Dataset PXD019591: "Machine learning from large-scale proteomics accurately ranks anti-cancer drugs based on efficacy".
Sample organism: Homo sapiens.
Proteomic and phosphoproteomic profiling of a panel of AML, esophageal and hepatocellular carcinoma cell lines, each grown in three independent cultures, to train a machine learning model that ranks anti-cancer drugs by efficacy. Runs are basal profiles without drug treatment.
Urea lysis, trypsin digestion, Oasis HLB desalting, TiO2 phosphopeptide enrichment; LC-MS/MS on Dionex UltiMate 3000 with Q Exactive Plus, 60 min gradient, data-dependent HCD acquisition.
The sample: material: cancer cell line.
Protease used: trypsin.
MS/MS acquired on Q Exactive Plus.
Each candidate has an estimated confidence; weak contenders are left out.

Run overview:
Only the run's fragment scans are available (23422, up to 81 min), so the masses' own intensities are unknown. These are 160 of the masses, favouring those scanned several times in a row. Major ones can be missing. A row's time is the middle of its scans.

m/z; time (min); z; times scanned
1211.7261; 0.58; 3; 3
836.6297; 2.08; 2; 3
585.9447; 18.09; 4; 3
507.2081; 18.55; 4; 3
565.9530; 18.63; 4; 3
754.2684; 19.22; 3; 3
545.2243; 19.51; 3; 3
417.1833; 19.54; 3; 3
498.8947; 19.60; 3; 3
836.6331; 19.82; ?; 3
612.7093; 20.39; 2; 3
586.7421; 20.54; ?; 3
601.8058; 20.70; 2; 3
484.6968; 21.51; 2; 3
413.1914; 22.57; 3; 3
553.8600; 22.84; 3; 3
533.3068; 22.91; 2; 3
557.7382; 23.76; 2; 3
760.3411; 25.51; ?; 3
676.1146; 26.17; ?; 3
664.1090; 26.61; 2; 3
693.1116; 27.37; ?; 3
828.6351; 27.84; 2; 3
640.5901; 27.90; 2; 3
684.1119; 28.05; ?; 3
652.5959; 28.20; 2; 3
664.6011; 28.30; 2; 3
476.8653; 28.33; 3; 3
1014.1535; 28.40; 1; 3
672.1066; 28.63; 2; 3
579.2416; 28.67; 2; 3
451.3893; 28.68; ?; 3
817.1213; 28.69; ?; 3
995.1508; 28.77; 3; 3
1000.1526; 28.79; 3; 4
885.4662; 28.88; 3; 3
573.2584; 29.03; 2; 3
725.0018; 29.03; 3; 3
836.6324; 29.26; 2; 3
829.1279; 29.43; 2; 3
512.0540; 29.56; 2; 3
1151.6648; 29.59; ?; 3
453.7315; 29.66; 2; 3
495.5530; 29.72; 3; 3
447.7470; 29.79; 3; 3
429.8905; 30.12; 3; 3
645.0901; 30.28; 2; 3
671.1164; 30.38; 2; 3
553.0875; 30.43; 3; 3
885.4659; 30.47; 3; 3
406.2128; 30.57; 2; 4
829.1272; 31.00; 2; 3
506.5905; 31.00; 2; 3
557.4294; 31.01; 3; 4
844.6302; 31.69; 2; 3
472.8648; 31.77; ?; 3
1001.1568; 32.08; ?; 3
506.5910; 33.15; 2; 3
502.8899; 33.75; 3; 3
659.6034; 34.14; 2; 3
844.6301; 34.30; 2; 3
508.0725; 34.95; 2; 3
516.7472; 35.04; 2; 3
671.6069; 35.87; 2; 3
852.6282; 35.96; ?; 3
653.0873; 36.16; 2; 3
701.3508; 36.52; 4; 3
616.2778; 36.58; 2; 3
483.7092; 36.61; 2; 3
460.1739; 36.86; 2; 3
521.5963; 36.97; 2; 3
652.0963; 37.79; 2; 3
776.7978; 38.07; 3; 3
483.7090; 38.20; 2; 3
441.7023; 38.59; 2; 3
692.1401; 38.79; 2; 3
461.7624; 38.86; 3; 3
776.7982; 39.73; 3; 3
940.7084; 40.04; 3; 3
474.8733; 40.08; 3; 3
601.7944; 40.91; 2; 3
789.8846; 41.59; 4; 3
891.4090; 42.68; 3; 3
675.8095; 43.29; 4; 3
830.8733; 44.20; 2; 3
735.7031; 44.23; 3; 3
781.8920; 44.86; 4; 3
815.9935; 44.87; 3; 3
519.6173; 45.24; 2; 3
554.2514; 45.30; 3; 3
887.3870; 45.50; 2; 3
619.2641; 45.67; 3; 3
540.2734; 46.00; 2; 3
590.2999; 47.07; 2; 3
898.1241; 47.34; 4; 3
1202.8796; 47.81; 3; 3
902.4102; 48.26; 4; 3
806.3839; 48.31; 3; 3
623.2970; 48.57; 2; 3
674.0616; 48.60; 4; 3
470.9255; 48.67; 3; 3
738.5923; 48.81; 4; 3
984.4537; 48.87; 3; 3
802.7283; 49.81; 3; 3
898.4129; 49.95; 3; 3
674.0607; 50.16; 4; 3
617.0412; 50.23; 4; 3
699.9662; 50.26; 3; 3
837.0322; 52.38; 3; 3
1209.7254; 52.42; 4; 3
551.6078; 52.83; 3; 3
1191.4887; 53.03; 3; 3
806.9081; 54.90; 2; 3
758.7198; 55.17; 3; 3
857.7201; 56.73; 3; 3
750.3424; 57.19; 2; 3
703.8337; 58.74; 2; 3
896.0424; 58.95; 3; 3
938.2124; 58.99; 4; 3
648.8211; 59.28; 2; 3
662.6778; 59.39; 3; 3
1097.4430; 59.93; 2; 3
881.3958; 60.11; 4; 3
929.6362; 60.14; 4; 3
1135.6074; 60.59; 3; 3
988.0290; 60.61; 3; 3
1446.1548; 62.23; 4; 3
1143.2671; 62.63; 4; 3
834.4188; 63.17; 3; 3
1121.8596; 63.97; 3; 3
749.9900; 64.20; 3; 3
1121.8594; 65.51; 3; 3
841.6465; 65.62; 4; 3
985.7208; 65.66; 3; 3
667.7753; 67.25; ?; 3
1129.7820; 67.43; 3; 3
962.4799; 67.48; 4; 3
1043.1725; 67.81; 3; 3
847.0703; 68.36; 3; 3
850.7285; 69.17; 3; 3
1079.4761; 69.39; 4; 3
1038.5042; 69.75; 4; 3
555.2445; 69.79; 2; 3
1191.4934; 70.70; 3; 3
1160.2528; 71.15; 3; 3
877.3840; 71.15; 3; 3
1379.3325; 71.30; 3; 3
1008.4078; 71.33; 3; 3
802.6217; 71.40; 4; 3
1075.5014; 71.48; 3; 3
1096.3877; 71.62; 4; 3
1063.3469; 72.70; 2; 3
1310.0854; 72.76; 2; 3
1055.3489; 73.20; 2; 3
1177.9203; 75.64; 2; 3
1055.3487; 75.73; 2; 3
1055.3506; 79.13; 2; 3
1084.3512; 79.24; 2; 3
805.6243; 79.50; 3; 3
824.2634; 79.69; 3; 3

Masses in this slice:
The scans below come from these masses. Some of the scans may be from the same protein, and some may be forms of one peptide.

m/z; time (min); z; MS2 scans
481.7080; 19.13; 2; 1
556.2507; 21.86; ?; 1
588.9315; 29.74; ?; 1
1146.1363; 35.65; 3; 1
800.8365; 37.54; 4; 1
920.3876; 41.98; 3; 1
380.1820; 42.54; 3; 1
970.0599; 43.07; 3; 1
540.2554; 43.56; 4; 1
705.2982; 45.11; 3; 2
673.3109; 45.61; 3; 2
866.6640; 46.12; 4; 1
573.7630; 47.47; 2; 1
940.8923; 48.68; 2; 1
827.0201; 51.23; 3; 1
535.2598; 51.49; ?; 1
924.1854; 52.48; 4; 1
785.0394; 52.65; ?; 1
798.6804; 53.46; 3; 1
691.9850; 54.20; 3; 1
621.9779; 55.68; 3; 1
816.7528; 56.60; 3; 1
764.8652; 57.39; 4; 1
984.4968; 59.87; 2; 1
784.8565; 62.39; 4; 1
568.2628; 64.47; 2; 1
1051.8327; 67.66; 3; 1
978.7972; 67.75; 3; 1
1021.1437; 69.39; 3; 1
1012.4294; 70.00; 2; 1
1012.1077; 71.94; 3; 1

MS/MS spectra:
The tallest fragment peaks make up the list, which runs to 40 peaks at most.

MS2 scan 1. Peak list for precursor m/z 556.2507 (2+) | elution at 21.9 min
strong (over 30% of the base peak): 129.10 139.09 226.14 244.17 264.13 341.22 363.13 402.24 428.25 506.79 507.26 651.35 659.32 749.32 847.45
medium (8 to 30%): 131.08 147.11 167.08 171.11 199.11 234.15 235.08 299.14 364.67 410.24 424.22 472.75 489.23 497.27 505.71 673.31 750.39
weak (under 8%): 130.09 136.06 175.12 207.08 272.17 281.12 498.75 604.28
Shortlist:
1. S[Phospho]PPNASHPPK [99%]
Interpreted peaks: 147.11 (y1); 244.17 (y2); 341.22 (y3); 750.39 (y7); 847.45 (y8); 424.22 (y8²⁺); 472.75 (y9²⁺); 129.10 (y1-H2O); 130.09 (y1-NH3); 167.08 (b2-H3PO4); 264.13 (b3-H3PO4); 673.31 (b7-H3PO4); 507.26 (precursor-H3PO4²⁺); 604.28 (PPNASH internal)

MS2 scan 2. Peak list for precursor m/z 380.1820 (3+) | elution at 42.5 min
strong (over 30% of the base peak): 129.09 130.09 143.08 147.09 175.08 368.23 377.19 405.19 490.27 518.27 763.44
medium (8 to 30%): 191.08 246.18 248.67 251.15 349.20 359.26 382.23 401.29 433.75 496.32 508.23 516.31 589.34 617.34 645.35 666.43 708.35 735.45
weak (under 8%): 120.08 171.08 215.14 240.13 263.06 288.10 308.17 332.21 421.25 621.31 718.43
Shortlist:
1. SSMS[Phospho]GLHLVK [99%]
Interpreted peaks: 246.18 (y2); 359.26 (y3); 496.32 (y4); 248.67 (y4²⁺); 666.43 (y6); 130.09 (y1-NH3); 735.45 (y7-H3PO4); 368.23 (y7-H3PO4²⁺); 433.75 (y8-H3PO4²⁺); 288.10 (b3-H2O); 308.17 (GLH internal); 421.25 (GLHL internal)

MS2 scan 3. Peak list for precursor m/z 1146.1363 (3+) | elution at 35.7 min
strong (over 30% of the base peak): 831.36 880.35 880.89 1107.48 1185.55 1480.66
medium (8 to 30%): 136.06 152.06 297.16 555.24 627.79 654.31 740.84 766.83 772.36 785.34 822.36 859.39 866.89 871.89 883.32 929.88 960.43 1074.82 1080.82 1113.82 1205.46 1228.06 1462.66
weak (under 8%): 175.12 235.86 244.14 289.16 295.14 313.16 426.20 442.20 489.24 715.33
Shortlist:
1. RSS[Phospho]EEVDGQHPAQEEVPES[Phospho]PQTSGPEAENR [75%]
2. RS[Phospho]SEEVDGQHPAQEEVPES[Phospho]PQTSGPEAENR [25%]
Interpreted peaks for the first candidate: 175.12 (y1); 289.16 (y2); 489.24 (y4); 715.33 (y6); 772.36 (y7); 859.39 (y8); 960.43 (y9); 1185.55 (y11); 244.14 (b2); 883.32 (b7); 1205.46 (b10); 880.35 (b15²⁺); 929.88 (b16²⁺); 627.79 (y12-H3PO4²⁺); 1480.66 (y14-H3PO4); 740.84 (y14-H3PO4²⁺); 313.16 (b3-H3PO4); 442.20 (b4-H3PO4); 785.34 (b7-H3PO4); 1107.48 (b10-H3PO4); 766.83 (b14-H3PO4²⁺); 831.36 (b15-H3PO4²⁺); 880.89 (b16-H3PO4²⁺); 297.16 (PAQ internal); 426.20 (PAQE internal); 555.24 (PAQEE internal); 654.31 (PAQEEV internal)

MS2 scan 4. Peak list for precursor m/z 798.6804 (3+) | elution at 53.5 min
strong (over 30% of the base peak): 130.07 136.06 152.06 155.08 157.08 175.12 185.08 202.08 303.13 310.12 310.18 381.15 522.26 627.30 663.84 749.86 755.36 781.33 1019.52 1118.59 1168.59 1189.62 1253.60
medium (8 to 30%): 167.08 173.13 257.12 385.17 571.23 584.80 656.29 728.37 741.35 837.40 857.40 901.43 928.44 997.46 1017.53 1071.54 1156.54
Shortlist:
1. SNTPSAEADWS[Phospho]PGLELHPDYK [65%]
2. SNTPS[Phospho]AEADWSPGLELHPDYK [25%]
Interpreted peaks for the first candidate: 310.18 (y2); 522.26 (y4); 901.43 (y7); 1071.54 (y9); 1168.59 (y10); 584.80 (y10²⁺); 202.08 (b2); 303.13 (b3); 997.46 (y18-H3PO4²⁺); 385.17 (PSAE internal); 571.23 (PSAEAD internal)

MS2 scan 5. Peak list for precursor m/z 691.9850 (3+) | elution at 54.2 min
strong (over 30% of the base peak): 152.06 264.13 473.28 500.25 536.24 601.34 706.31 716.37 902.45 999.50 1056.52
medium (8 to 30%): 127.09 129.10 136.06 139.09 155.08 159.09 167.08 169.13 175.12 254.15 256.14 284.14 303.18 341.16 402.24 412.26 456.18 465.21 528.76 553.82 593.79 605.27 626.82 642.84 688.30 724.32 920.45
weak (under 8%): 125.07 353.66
Shortlist:
1. S[Phospho]PPGSGASTPVGPWDQAVQR [90%]
Interpreted peaks: 175.12 (y1); 303.18 (y2); 402.24 (y3); 473.28 (y4); 601.34 (y5); 716.37 (y6); 902.45 (y7); 999.50 (y8); 500.25 (y8²⁺); 1056.52 (y9); 528.76 (y9²⁺); 626.82 (y11²⁺); 167.08 (b2-H3PO4); 264.13 (b3-H3PO4); 465.21 (b6-H3PO4); 536.24 (b7-H3PO4); 724.32 (b9-H3PO4); 920.45 (b11-H3PO4); 127.09 (PG-CO internal); 155.08 (PG internal); 254.15 (PVG internal); 256.14 (PW-CO internal); 284.14 (PW internal); 341.16 (GPW internal); 456.18 (GPWD internal); 159.09 (immonium W)

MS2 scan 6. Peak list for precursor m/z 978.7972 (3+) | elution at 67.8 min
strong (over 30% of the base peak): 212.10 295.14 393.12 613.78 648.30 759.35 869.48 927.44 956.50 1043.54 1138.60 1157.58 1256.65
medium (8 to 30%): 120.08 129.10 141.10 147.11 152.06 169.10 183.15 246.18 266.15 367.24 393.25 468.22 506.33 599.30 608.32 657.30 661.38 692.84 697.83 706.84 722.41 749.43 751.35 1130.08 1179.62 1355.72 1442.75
Shortlist:
1. S[Phospho]VPNT[Phospho]PLRPNQQSVVNSSFSELFVK [99%]
Interpreted peaks: 147.11 (y1); 246.18 (y2); 393.25 (y3); 506.33 (y4); 722.41 (y6); 869.48 (y7); 956.50 (y8); 1043.54 (y9); 1157.58 (y10); 1256.65 (y11); 1355.72 (y12); 1442.75 (y13); 1138.60 (y20²⁺); 129.10 (y1-H2O); 1130.08 (y20-NH3²⁺); 169.10 (b2-H3PO4); 266.15 (b3-H3PO4); 927.44 (b8-H3PO4); 697.83 (b12-H3PO4²⁺); 212.10 (PN internal); 367.24 (PLR internal); 393.12 (PNT[Phospho] internal); 468.22 (PNQQ internal); 759.35 (PNT[Phospho]PLR internal); 120.08 (immonium F)

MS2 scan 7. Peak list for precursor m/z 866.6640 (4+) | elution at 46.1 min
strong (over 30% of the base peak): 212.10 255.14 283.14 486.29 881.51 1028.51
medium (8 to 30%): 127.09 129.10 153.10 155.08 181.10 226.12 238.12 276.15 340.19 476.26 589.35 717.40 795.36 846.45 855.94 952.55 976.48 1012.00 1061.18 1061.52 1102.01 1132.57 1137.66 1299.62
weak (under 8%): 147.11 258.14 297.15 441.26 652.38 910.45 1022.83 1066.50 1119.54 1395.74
Shortlist:
1. GPGAPGLAHLQESQAGS[Phospho]DTDVEEGKAPQAVPLEK [80%]
2. GPGAPGLAHLQESQAGSDT[Phospho]DVEEGKAPQAVPLEK [5%]
Interpreted peaks for the first candidate: 147.11 (y1); 276.15 (y2); 486.29 (y4); 881.51 (y8); 441.26 (y8²⁺); 952.55 (y9); 1137.66 (y11); 1395.74 (y13); 855.94 (y16²⁺); 1061.18 (y30³⁺); 155.08 (b2); 212.10 (b3); 283.14 (b4); 129.10 (y1-H2O); 258.14 (y2-H2O); 976.48 (y19-H3PO4²⁺); 1012.00 (y20-H3PO4²⁺); 1119.54 (y22-H3PO4²⁺); 127.09 (a2); 255.14 (a4); 226.12 (PQ internal); 297.15 (APQ internal); 340.19 (PLE internal); 476.26 (PGLAH internal); 589.35 (PGLAHL internal); 1061.52 (y30³⁺ isotope)

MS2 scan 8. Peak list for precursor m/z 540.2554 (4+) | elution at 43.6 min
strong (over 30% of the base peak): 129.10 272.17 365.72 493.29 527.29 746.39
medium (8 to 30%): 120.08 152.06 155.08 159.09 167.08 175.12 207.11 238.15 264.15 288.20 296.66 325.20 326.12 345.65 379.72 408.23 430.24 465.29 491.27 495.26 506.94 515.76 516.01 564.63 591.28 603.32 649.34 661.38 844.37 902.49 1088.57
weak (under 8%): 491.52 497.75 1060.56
Shortlist:
1. KYGGVSHHQ[Deamidated]S[Phospho]HLFHTVSR [25%]
2. KY[Phospho]GGVSHHQSHLFHTVSR at M+1 [5%]
3. KYGGVSHHQS[Phospho]HLFHTVSR at M+1 [5%]
Interpreted peaks for the first candidate: 175.12 (y1); 746.39 (y6); 430.24 (y7²⁺); 296.66 (b6²⁺); 515.76 (precursor-H3PO4⁴⁺); 120.08 (immonium F); 516.01 (precursor-H3PO4⁴⁺ isotope)

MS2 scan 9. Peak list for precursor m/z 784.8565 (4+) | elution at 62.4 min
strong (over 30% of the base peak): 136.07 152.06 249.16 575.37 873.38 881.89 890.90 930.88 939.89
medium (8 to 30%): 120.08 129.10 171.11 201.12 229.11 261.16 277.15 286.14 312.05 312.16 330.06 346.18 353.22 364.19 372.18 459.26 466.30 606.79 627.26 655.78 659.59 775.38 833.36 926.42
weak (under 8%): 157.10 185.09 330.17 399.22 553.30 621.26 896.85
Shortlist:
1. LYSLLGIDLTAPSNNSS[Phospho]PRDS[Phospho]PC[Carbamidomethyl]KENK [65%]
2. LYSLLGIDLTAPS[Phospho]NNSSPRDS[Phospho]PC[Carbamidomethyl]KENK [15%]
3. LYSLLGIDLTAPSNNS[Phospho]SPRDS[Phospho]PC[Carbamidomethyl]KENK [10%]
Interpreted peaks for the first candidate: 261.16 (y2); 775.38 (y6); 655.78 (y10²⁺); 659.59 (y16³⁺); 277.15 (b2); 364.19 (b3); 129.10 (y1-H2O); 372.18 (y3-H2O); 606.79 (y10-H3PO4²⁺); 939.89 (y16-H3PO4²⁺); 346.18 (b3-H2O); 459.26 (b4-H2O); 249.16 (a2); 286.14 (GID internal); 312.16 (DLT-H2O internal); 330.17 (DLT internal); 399.22 (LGID internal)

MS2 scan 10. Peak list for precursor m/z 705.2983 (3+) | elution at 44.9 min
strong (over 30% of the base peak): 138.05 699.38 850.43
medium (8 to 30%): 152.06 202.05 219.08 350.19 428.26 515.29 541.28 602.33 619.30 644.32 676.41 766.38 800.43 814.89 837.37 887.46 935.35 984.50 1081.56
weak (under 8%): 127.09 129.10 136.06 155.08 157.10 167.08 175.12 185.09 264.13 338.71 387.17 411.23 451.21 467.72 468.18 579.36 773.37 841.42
Shortlist:
1. AM[Oxidation]VS[Phospho]PFHS[Phospho]PPSTPSSPGVR [99%]
Interpreted peaks: 175.12 (y1); 428.26 (y4); 515.29 (y5); 602.33 (y6); 699.38 (y7); 350.19 (y7²⁺); 800.43 (y8); 887.46 (y9); 984.50 (y10); 1081.56 (y11); 541.28 (y11²⁺); 219.08 (b2); 411.23 (y4-NH3); 644.32 (y13-H3PO4²⁺); 766.38 (y15-H3PO4²⁺); 155.08 (b2-CH4SO); 387.17 (b4-H3PO4); 935.35 (b8-H3PO4); 468.18 (b8-H3PO4²⁺); 129.10 (GV-CO internal); 157.10 (GV internal); 167.08 (PS-H2O internal); 185.09 (PS internal)

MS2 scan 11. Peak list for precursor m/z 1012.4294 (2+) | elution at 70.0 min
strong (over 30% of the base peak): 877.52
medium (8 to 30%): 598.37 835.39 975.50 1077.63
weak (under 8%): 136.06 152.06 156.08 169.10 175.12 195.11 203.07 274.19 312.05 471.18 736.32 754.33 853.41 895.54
Shortlist:
1. SDS[Phospho]QAS[Phospho]LTVPLS[Phospho]PQVVR [75%]
2. S[Phospho]DSQAS[Phospho]LTVPLS[Phospho]PQVVR [5%]
Interpreted peaks for the first candidate: 175.12 (y1); 274.19 (y2); 598.37 (y5); 975.50 (y8); 203.07 (b2); 877.52 (y8-H3PO4); 1077.63 (y10-H3PO4); 471.18 (b5-H3PO4)

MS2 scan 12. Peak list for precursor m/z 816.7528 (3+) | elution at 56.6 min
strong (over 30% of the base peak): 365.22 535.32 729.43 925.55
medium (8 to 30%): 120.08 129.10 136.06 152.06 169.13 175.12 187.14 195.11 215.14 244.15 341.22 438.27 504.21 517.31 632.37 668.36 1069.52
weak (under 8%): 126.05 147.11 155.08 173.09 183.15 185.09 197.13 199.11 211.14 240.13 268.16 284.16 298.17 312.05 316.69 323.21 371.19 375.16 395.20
Shortlist:
1. TLSSPSLQTDGIAAT[Phospho]PVPPPPPPK [55%]
2. TLSS[Phospho]PSLQTDGIAATPVPPPPPPK [15%]
3. TLS[Phospho]SPSLQTDGIAATPVPPPPPPK [10%]
Interpreted peaks for the first candidate: 147.11 (y1); 341.22 (y3); 438.27 (y4); 535.32 (y5); 268.16 (y5²⁺); 632.37 (y6); 316.69 (y6²⁺); 729.43 (y7); 365.22 (y7²⁺); 925.55 (y9); 215.14 (b2); 129.10 (y1-H2O); 323.21 (y3-H2O); 197.13 (b2-H2O); 284.16 (b3-H2O); 371.19 (b4-H2O); 668.36 (b7-H2O); 1069.52 (b11-H2O); 187.14 (a2); 185.09 (SP internal); 195.11 (PP internal); 298.17 (PSL internal)

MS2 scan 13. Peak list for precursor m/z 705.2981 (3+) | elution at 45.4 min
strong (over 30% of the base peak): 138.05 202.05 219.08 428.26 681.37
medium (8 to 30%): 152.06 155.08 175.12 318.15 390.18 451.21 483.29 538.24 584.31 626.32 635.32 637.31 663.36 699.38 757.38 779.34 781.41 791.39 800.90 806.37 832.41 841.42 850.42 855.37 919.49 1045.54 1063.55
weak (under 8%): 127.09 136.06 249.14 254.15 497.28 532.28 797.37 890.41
The same precursor as scan 10. A modification may sit on another residue here, which would move the fragments between the two sites. The peaks in common include scan 10's b2, y1 and y4.
Shortlist:
1. AM[Oxidation]VSPFHS[Phospho]PPSTPSS[Phospho]PGVR [80%]
2. AM[Oxidation]VS[Phospho]PFHSPPSTPSS[Phospho]PGVR [15%]
Interpreted peaks for the first candidate: 175.12 (y1); 428.26 (y4); 779.34 (y7); 390.18 (y7²⁺); 219.08 (b2); 318.15 (b3); 497.28 (y5-H3PO4); 249.14 (y5-H3PO4²⁺); 584.31 (y6-H3PO4); 681.37 (y7-H3PO4); 1063.55 (y11-H3PO4); 532.28 (y11-H3PO4²⁺); 806.37 (y15-H3PO4²⁺); 155.08 (b2-CH4SO); 254.15 (b3-CH4SO)

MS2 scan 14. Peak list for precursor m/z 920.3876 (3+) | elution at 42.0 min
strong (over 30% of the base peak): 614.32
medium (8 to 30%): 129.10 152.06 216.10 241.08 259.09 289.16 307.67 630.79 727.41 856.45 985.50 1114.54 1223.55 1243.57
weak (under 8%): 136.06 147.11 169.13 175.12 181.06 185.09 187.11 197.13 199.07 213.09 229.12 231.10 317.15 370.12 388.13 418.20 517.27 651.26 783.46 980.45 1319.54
Shortlist:
1. SQTTTERDS[Phospho]DTDVEEEELPVENR [35%]
2. SQTT[Phospho]TERDSDTDVEEEELPVENR [25%]
3. SQTTT[Phospho]ERDSDTDVEEEELPVENR [20%]
4. SQTTTERDSDT[Phospho]DVEEEELPVENR [15%]
Interpreted peaks for the first candidate: 175.12 (y1); 289.16 (y2); 418.20 (y3); 517.27 (y4); 614.32 (y5); 307.67 (y5²⁺); 727.41 (y6); 856.45 (y7); 985.50 (y8); 1114.54 (y9); 1243.57 (y10); 216.10 (b2); 317.15 (b3); 1223.55 (y21-H3PO4²⁺); 199.07 (b2-NH3); 1319.54 (b12-H3PO4); 169.13 (PV-CO internal); 197.13 (PV internal); 213.09 (TE-H2O internal); 229.12 (VE internal); 231.10 (TE internal); 241.08 (EE-H2O internal); 259.09 (EE internal); 370.12 (EEE-H2O internal); 388.13 (EEE internal)

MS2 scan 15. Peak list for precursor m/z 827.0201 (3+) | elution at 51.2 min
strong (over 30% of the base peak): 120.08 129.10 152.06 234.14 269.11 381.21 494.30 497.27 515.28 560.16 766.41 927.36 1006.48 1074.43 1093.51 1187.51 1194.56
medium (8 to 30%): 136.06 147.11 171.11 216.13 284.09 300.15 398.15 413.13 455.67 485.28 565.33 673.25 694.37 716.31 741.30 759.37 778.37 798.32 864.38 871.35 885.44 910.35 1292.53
Shortlist:
1. MHETNQGEFITSDS[Phospho]QEALFSK [90%]
2. MHETNQGEFITS[Phospho]DSQEALFSK [5%]
Interpreted peaks for the first candidate: 147.11 (y1); 234.14 (y2); 381.21 (y3); 494.30 (y4); 565.33 (y5); 694.37 (y6); 1292.53 (y11); 269.11 (b2); 398.15 (b3); 741.30 (b6); 798.32 (b7); 927.36 (b8); 1074.43 (b9); 1187.51 (b10); 129.10 (y1-H2O); 216.13 (y2-H2O); 1006.48 (y9-H3PO4); 1093.51 (y10-H3PO4); 1194.56 (y11-H3PO4); 910.35 (b8-NH3); 455.67 (b8-NH3²⁺); 120.08 (immonium F)

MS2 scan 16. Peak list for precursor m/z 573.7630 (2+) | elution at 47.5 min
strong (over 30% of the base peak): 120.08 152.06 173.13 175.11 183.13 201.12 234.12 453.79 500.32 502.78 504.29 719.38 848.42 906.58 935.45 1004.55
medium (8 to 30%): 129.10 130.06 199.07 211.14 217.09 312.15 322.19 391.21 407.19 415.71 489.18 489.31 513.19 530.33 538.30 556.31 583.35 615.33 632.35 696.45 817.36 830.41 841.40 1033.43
Shortlist:
1. LSESQLS[Phospho]FR [99%]
Interpreted peaks: 322.19 (y2); 489.18 (y3); 817.36 (y6); 1033.43 (y8); 201.12 (b2); 391.21 (y3-H3PO4); 504.29 (y4-H3PO4); 632.35 (y5-H3PO4); 719.38 (y6-H3PO4); 848.42 (y7-H3PO4); 935.45 (y8-H3PO4); 312.15 (b3-H2O); 173.13 (a2); 120.08 (immonium F)

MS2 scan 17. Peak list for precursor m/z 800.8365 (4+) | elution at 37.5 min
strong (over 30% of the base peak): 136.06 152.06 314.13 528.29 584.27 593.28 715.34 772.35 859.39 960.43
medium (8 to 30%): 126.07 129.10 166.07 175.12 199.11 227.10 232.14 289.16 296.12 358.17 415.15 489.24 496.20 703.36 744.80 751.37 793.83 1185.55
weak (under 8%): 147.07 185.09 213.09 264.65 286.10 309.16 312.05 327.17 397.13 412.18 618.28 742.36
Shortlist:
1. SS[Phospho]EEVDGQHPAQEEVPESPQTSGPEAENR [40%]
2. S[Phospho]SEEVDGQHPAQEEVPESPQTSGPEAENR [30%]
3. SSEEVDGQHPAQEEVPES[Phospho]PQTSGPEAENR [20%]
Interpreted peaks for the first candidate: 175.12 (y1); 289.16 (y2); 489.24 (y4); 618.28 (y5); 715.34 (y6); 358.17 (y6²⁺); 772.35 (y7); 859.39 (y8); 960.43 (y9); 1185.55 (y11); 593.28 (y11²⁺); 584.27 (y11-H2O²⁺); 286.10 (b3-H3PO4); 415.15 (b4-H3PO4); 185.09 (SP internal); 199.11 (PE-CO internal); 227.10 (PE internal); 296.12 (PES-H2O internal); 309.16 (PQT-H2O internal); 314.13 (PES internal); 327.17 (PQT internal)

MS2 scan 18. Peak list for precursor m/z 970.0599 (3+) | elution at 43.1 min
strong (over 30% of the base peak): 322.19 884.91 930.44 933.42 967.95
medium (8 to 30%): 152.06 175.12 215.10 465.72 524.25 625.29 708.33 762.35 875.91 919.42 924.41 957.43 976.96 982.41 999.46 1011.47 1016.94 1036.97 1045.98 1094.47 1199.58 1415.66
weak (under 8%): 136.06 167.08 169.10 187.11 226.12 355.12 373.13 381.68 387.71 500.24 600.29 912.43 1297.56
Shortlist:
1. VDSSTNSS[Phospho]PSPQQSESLS[Phospho]PAHTSDFR [30%]
2. VDSSTNSSPS[Phospho]PQQSESLS[Phospho]PAHTSDFR [25%]
3. VDSS[Phospho]TNSSPSPQQSESLS[Phospho]PAHTSDFR [10%]
4. VDSSTNS[Phospho]SPSPQQSESLS[Phospho]PAHTSDFR [10%]
Interpreted peaks for the first candidate: 175.12 (y1); 322.19 (y2); 524.25 (y4); 625.29 (y5); 762.35 (y6); 381.68 (y6²⁺); 930.44 (y8); 465.72 (y8²⁺); 1297.56 (y11); 215.10 (b2); 912.43 (y8-H2O); 999.46 (y9-H3PO4); 500.24 (y9-H3PO4²⁺); 1199.58 (y11-H3PO4); 600.29 (y11-H3PO4²⁺); 1415.66 (y13-H3PO4); 708.33 (y13-H3PO4²⁺); 884.91 (y16-H3PO4²⁺); 976.96 (y18-H3PO4²⁺); 1016.94 (y18-H2O²⁺); 187.11 (a2); 169.10 (PA internal); 226.12 (PQ internal)

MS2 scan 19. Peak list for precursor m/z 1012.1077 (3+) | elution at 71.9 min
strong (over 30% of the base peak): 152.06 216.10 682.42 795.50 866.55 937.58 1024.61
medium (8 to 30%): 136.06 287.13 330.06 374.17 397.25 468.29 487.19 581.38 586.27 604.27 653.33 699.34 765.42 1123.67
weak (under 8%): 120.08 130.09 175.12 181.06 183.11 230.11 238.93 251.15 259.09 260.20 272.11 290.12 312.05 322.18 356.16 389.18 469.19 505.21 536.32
Shortlist:
1. SQASMVINS[Phospho]DT[Phospho]DDEEEVSAALTLAHLK [98%]
Interpreted peaks: 260.20 (y2); 397.25 (y3); 468.29 (y4); 581.38 (y5); 682.42 (y6); 795.50 (y7); 866.55 (y8); 937.58 (y9); 1024.61 (y10); 1123.67 (y11); 216.10 (b2); 287.13 (b3); 374.17 (b4); 505.21 (b5); 604.27 (b6); 130.09 (y1-NH3); 356.16 (b4-H2O); 487.19 (b5-H2O); 586.27 (b6-H2O); 699.34 (b7-H2O); 230.11 (SAA internal); 251.15 (HL internal); 259.09 (EE internal); 272.11 (ASM-H2O internal); 290.12 (ASM internal); 322.18 (LAH internal); 389.18 (ASMV internal)

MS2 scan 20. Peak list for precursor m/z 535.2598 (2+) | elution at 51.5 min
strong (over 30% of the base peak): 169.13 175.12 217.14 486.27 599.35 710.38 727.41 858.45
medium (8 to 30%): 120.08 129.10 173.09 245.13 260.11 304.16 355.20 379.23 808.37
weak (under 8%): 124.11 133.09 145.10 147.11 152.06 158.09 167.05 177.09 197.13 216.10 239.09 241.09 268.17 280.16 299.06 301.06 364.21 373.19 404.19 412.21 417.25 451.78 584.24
Shortlist:
1. IMQLS[Phospho]LER [99%]
Interpreted peaks: 175.12 (y1); 304.16 (y2); 417.25 (y3); 584.24 (y4); 245.13 (b2); 373.19 (b3); 486.27 (b4); 158.09 (y1-NH3); 599.35 (y5-H3PO4); 727.41 (y6-H3PO4); 364.21 (y6-H3PO4²⁺); 404.19 (y6-H2O²⁺); 858.45 (y7-H3PO4); 217.14 (a2); 260.11 (MQ internal)

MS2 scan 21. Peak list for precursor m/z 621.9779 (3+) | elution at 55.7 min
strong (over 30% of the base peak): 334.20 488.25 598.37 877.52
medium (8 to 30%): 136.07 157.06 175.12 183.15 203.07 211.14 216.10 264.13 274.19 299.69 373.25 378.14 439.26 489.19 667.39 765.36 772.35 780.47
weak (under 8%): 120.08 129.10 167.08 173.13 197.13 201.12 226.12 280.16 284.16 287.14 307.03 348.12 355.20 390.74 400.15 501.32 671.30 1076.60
Shortlist:
1. SDSQASLTVPLS[Phospho]PQVVR [99%]
Interpreted peaks: 175.12 (y1); 274.19 (y2); 373.25 (y3); 501.32 (y4); 598.37 (y5); 299.69 (y5²⁺); 765.36 (y6); 488.25 (y8²⁺); 203.07 (b2); 489.19 (b5); 667.39 (y6-H3PO4); 334.20 (y6-H3PO4²⁺); 780.47 (y7-H3PO4); 390.74 (y7-H3PO4²⁺); 877.52 (y8-H3PO4); 439.26 (y8-H3PO4²⁺); 400.15 (b4-H2O); 671.30 (b7-H2O); 772.35 (b8-H2O); 173.13 (SL-CO internal); 183.15 (PL-CO internal); 197.13 (VP internal); 201.12 (SL internal); 211.14 (PL internal); 216.10 (SQ internal); 226.12 (PQ internal); 287.14 (SQA internal); 378.14 (PLS[Phospho] internal)

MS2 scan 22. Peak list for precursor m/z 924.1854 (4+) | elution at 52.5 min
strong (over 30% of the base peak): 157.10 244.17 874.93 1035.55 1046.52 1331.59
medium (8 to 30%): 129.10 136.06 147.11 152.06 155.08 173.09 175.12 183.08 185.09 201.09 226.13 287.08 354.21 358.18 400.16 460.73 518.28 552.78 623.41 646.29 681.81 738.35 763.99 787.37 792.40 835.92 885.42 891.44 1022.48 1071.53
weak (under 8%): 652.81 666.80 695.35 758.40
Shortlist:
1. EAPSPLM[Oxidation]IHSPQMSQFQSLTHQS[Phospho]PPQQNVQPK [60%]
2. EAPSPLM[Oxidation]IHSPQMSQFQS[Phospho]LTHQSPPQQNVQPK [10%]
3. EAPSPLM[Oxidation]IHSPQMSQFQSLT[Phospho]HQSPPQQNVQPK [10%]
Interpreted peaks for the first candidate: 147.11 (y1); 244.17 (y2); 1035.55 (y9); 518.28 (y9²⁺); 1022.48 (y17²⁺); 201.09 (b2); 652.81 (b12²⁺); 129.10 (y1-H2O); 354.21 (y3-H2O); 835.92 (y15-H3PO4²⁺); 183.08 (b2-H2O); 173.09 (a2); 358.18 (PLM[Oxidation] internal); 695.35 (PLM[Oxidation]IHS internal)

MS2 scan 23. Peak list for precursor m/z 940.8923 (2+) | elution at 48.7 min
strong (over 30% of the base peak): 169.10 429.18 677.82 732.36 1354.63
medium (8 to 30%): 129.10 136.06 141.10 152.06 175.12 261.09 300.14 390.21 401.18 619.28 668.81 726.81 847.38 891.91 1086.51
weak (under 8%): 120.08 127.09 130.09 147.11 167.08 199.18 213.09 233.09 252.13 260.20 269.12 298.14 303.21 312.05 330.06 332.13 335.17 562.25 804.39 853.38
Shortlist:
1. PAMEPGNGS[Phospho]LDLGGDSAGR [99%]
Interpreted peaks: 175.12 (y1); 390.21 (y4); 562.25 (y6); 619.28 (y7); 732.36 (y8); 847.38 (y9); 726.81 (y15²⁺); 169.10 (b2); 300.14 (b3); 429.18 (b4); 1086.51 (y12-H3PO4); 1354.63 (y15-H3PO4); 677.82 (y15-H3PO4²⁺); 141.10 (a2); 401.18 (a4); 891.91 (precursor-H3PO4²⁺); 233.09 (ME-CO internal); 261.09 (ME internal); 269.12 (PGN internal); 332.13 (AME internal)

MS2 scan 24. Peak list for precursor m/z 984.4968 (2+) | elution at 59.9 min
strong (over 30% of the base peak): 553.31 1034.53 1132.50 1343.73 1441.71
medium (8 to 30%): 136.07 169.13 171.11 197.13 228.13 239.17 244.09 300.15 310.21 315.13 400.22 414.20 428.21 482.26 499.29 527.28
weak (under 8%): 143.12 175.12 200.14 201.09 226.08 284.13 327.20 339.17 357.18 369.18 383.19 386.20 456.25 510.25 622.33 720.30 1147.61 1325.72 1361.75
Shortlist:
1. VAENIPVIPLSDS[Phospho]PPPSR [99%]
Interpreted peaks: 175.12 (y1); 456.25 (y4); 553.31 (y5); 720.30 (y6); 1132.50 (y10); 1441.71 (y13); 171.11 (b2); 300.15 (b3); 414.20 (b4); 527.28 (b5); 622.33 (y6-H3PO4); 1034.53 (y10-H3PO4); 1147.61 (y11-H3PO4); 1343.73 (y13-H3PO4); 510.25 (b5-NH3); 143.12 (a2); 386.20 (a4); 499.29 (a5); 169.13 (PV-CO internal); 197.13 (PV internal); 200.14 (NI-CO internal); 201.09 (AE internal); 226.08 (EN-H2O internal); 228.13 (NI internal); 244.09 (EN internal); 310.21 (IPV internal); 315.13 (AEN internal); 428.21 (AENI internal)

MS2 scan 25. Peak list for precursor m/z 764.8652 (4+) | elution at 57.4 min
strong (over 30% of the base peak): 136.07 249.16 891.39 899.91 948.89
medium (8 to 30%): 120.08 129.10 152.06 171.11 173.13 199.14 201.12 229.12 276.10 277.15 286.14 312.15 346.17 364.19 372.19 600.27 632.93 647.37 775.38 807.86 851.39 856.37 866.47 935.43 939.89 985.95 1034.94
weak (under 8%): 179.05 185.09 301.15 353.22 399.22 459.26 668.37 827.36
Shortlist:
1. LYSLLGIDLTAPSNNSSPRDS[Phospho]PC[Carbamidomethyl]KENK [45%]
2. LYSLLGIDLTAPSNNSS[Phospho]PRDSPC[Carbamidomethyl]KENK [30%]
3. LYSLLGIDLTAPSNNS[Phospho]SPRDSPC[Carbamidomethyl]KENK [15%]
Interpreted peaks for the first candidate: 775.38 (y6); 948.89 (y16²⁺); 632.93 (y16³⁺); 1034.94 (y18²⁺); 277.15 (b2); 364.19 (b3); 647.37 (b6); 129.10 (y1-H2O); 372.19 (y3-H2O); 807.86 (y14-H3PO4²⁺); 851.39 (y15-H3PO4²⁺); 899.91 (y16-H3PO4²⁺); 939.89 (y16-H2O²⁺); 935.43 (y17-H3PO4²⁺); 985.95 (y18-H3PO4²⁺); 346.17 (b3-H2O); 459.26 (b4-H2O); 249.16 (a2); 171.11 (LG internal); 173.13 (SL-CO internal); 185.09 (PS internal); 201.12 (SL internal); 229.12 (ID internal); 286.14 (GID internal); 399.22 (LGID internal)

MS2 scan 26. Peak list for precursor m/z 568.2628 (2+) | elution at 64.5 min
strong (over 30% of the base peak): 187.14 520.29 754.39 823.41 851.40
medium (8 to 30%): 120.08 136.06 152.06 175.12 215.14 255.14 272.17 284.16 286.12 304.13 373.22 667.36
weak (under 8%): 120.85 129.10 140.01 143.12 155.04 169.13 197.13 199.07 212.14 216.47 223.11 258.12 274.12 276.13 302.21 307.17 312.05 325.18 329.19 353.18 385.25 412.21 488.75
Shortlist:
1. TLS[Phospho]SFFTPR [99%]
Interpreted peaks: 175.12 (y1); 272.17 (y2); 373.22 (y3); 520.29 (y4); 667.36 (y5); 754.39 (y6); 215.14 (b2); 255.14 (y2-NH3); 325.18 (y5-H2O²⁺); 823.41 (y7-H3PO4); 412.21 (y7-H3PO4²⁺); 197.13 (b2-H2O); 284.16 (b3-H3PO4); 187.14 (a2); 120.08 (immonium F)

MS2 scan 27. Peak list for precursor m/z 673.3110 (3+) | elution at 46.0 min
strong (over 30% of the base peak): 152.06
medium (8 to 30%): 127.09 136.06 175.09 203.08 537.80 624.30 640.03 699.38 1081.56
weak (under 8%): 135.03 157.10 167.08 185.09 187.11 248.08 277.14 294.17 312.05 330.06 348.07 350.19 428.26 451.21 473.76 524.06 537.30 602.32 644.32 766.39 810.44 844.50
Against scan 10, the neutral mass is about 95.96 Da lighter. Recurring here: scan 10's y4, y6, y7, y7²⁺ and y11.
Shortlist:
1. AMVSPFHS[Phospho]PPSTPSSPGVR [85%]
Interpreted peaks: 428.26 (y4); 602.32 (y6); 699.38 (y7); 350.19 (y7²⁺); 1081.56 (y11); 203.08 (b2); 644.32 (y13-H3PO4²⁺); 766.39 (y15-H3PO4²⁺); 175.09 (a2)

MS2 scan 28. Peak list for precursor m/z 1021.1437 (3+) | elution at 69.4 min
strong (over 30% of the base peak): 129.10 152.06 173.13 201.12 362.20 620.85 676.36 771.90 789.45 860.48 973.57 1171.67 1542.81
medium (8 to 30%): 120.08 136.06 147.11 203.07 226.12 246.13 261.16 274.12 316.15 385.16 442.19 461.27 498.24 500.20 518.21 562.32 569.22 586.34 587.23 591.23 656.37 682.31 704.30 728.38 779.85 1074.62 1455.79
Shortlist:
1. SIDSDSLGMEC[Carbamidomethyl]IISGSAS[Phospho]PTLAINTVTNK [95%]
Interpreted peaks: 147.11 (y1); 261.16 (y2); 362.20 (y3); 461.27 (y4); 562.32 (y5); 676.36 (y6); 789.45 (y7); 860.48 (y8); 973.57 (y9); 1074.62 (y10); 1171.67 (y11); 586.34 (y11²⁺); 201.12 (b2); 316.15 (b3); 518.21 (b5); 129.10 (y1-H2O); 620.85 (y12-H3PO4²⁺); 656.37 (y13-H3PO4²⁺); 1542.81 (y16-H3PO4); 771.90 (y16-H3PO4²⁺); 587.23 (b6-H2O); 173.13 (a2); 203.07 (DS internal); 246.13 (C[Carbamidomethyl]I-CO internal); 274.12 (C[Carbamidomethyl]I internal)

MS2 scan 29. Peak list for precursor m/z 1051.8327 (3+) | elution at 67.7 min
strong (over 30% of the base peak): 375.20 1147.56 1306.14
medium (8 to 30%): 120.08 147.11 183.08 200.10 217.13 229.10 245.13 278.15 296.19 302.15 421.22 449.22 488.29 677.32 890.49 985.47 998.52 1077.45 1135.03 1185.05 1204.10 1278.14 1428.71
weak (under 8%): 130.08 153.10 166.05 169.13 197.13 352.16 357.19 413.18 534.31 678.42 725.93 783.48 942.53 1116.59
Shortlist:
1. AQPFGFIDS[Phospho]DTDAEEERIPATPVVIPMK [85%]
Interpreted peaks: 147.11 (y1); 278.15 (y2); 375.20 (y3); 488.29 (y4); 783.48 (y7); 725.93 (y13²⁺); 890.49 (y16²⁺); 998.52 (y18²⁺); 985.47 (y26³⁺); 200.10 (b2); 130.08 (y1-NH3); 357.19 (y3-H2O); 1278.14 (y23-H3PO4²⁺); 1428.71 (y26-H3PO4²⁺); 183.08 (b2-NH3); 169.13 (PV-CO internal); 197.13 (PV internal); 217.13 (PF-CO internal); 229.10 (PM internal); 245.13 (PF internal); 296.19 (PVV internal); 302.15 (PFG internal); 352.16 (FGF internal); 449.22 (PFGF internal); 677.32 (PFGFID internal); 120.08 (immonium F)

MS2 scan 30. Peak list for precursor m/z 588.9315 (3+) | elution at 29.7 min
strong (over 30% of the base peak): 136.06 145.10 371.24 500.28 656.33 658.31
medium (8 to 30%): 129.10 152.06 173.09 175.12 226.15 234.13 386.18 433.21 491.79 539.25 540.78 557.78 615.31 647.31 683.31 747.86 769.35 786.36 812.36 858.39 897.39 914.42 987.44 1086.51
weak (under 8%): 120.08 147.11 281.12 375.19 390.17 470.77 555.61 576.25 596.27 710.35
Shortlist:
1. TAS[Phospho]NPKVENEDEPVR [99%]
Interpreted peaks: 175.12 (y1); 371.24 (y3); 500.28 (y4); 615.31 (y5); 858.39 (y7); 987.44 (y8); 1086.51 (y9); 656.33 (y11²⁺); 173.09 (b2); 747.86 (y13-H3PO4²⁺); 145.10 (a2)

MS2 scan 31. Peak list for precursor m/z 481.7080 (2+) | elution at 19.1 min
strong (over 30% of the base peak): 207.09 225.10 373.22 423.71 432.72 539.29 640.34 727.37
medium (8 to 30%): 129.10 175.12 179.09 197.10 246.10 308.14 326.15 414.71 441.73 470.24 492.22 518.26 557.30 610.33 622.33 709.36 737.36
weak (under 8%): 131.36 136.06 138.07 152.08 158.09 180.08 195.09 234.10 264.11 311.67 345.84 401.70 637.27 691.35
Shortlist:
1. HSTPS[Phospho]PTR [98%]
Interpreted peaks: 175.12 (y1); 373.22 (y3); 637.27 (y5); 225.10 (b2); 326.15 (b3); 158.09 (y1-NH3); 539.29 (y5-H3PO4); 640.34 (y6-H3PO4); 727.37 (y7-H3PO4); 207.09 (b2-H2O); 308.14 (b3-H2O); 492.22 (b5-H3PO4); 197.10 (a2); 432.72 (precursor-H3PO4²⁺)

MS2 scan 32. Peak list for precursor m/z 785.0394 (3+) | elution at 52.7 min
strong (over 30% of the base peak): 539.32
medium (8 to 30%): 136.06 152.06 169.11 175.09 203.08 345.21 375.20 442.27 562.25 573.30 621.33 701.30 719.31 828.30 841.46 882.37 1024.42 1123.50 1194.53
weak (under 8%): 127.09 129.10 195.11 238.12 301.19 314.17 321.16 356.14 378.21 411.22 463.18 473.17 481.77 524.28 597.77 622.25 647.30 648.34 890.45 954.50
Shortlist:
1. MPDEPEEPVVAVSS[Phospho]PAVPPPTK [75%]
2. MPDEPEEPVVAVS[Phospho]SPAVPPPTK [15%]
Interpreted peaks for the first candidate: 345.21 (y3); 442.27 (y4); 539.32 (y5); 473.17 (b4); 828.30 (b7); 1024.42 (b9); 1123.50 (b10); 1194.53 (b11); 129.10 (y1-H2O); 481.77 (y10-H3PO4²⁺); 195.11 (PP internal); 356.14 (EPE internal)

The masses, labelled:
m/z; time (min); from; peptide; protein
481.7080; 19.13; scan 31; HSTPS[Phospho]PTR; RANBP2
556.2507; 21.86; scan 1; S[Phospho]PPNASHPPK; RCSD1
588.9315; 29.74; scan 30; TAS[Phospho]NPKVENEDEPVR; a variant or close relative of PI4KB
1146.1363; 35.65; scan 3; RSS[Phospho]EEVDGQHPAQEEVPES[Phospho]PQTSGPEAENR (site uncertain); RCSD1
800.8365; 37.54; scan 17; SS[Phospho]EEVDGQHPAQEEVPESPQTSGPEAENR (site uncertain); RCSD1
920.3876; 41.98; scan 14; SQTTTERDS[Phospho]DTDVEEEELPVENR (site uncertain); MDC1
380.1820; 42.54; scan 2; SSMS[Phospho]GLHLVK; ACACA
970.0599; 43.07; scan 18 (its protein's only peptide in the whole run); VDSSTNSS[Phospho]PSPQQSESLS[Phospho]PAHTSDFR (only a guess); BCL7B, if the peptide is right (rests on one peptide)
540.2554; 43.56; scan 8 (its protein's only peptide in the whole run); KYGGVSHHQ[Deamidated]S[Phospho]HLFHTVSR (only a guess); CHST9, if the peptide is right (rests on one peptide)
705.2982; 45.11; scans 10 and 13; AM[Oxidation]VS[Phospho]PFHS[Phospho]PPSTPSSPGVR; RCSD1
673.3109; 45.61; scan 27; AMVSPFHS[Phospho]PPSTPSSPGVR; RCSD1
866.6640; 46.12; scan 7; GPGAPGLAHLQESQAGS[Phospho]DTDVEEGKAPQAVPLEK (site uncertain); MDC1
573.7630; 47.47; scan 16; LSESQLS[Phospho]FR; RBM14
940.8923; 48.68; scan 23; PAMEPGNGS[Phospho]LDLGGDSAGR; HNRNPU
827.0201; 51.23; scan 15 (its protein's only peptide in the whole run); MHETNQGEFITSDS[Phospho]QEALFSK (site uncertain); MYSM1 (rests on one peptide)
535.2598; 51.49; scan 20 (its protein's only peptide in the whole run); IMQLS[Phospho]LER; AMOTL1 (rests on one peptide)
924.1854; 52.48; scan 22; EAPSPLM[Oxidation]IHSPQMSQFQSLTHQS[Phospho]PPQQNVQPK (site uncertain); BRD4
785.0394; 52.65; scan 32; MPDEPEEPVVAVSS[Phospho]PAVPPPTK (site uncertain); BRD4
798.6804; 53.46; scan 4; SNTPSAEADWS[Phospho]PGLELHPDYK (site uncertain); SAMHD1
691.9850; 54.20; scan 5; S[Phospho]PPGSGASTPVGPWDQAVQR; SSH3
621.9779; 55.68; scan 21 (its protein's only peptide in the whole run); SDSQASLTVPLS[Phospho]PQVVR; SMCR8 (rests on one peptide)
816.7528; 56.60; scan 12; TLSSPSLQTDGIAAT[Phospho]PVPPPPPPK (uncertain); DOCK5, if the peptide is right
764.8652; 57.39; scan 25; LYSLLGIDLTAPSNNSSPRDS[Phospho]PC[Carbamidomethyl]KENK (site uncertain); SBNO1
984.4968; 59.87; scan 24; VAENIPVIPLSDS[Phospho]PPPSR; NKTR
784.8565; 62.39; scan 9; LYSLLGIDLTAPSNNSS[Phospho]PRDS[Phospho]PC[Carbamidomethyl]KENK (site uncertain); SBNO1
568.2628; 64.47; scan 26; TLS[Phospho]SFFTPR; LIG1
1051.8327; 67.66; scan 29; AQPFGFIDS[Phospho]DTDAEEERIPATPVVIPMK; MDC1
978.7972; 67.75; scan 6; S[Phospho]VPNT[Phospho]PLRPNQQSVVNSSFSELFVK; TRIP11
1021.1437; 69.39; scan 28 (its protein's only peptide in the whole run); SIDSDSLGMEC[Carbamidomethyl]IISGSAS[Phospho]PTLAINTVTNK; FOXJ3 (rests on one peptide)
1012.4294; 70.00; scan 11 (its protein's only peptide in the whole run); SDS[Phospho]QAS[Phospho]LTVPLS[Phospho]PQVVR (site uncertain); SMCR8 (rests on one peptide)
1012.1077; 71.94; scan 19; SQASMVINS[Phospho]DT[Phospho]DDEEEVSAALTLAHLK; MDC1

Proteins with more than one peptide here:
- Scans 1, 3, 10, 13, 17 and 27: 4 peptides of CapZ-interacting protein (RCSD1, Q6JBY9). These scans cover residues 68-77, 113-131 and 266-295 of its 416 residues.
- Scans 7, 14, 19 and 29: 4 peptides of Mediator of DNA damage checkpoint protein 1 (MDC1, Q14676). These scans cover residues 321-348, 360-420 and 445-467 of its 2089 residues.
- Scans 22 and 32: 2 peptides of Bromodomain-containing protein 4 (BRD4, O60885). These scans cover residues 457-478 and 1061-1092 of its 1362 residues.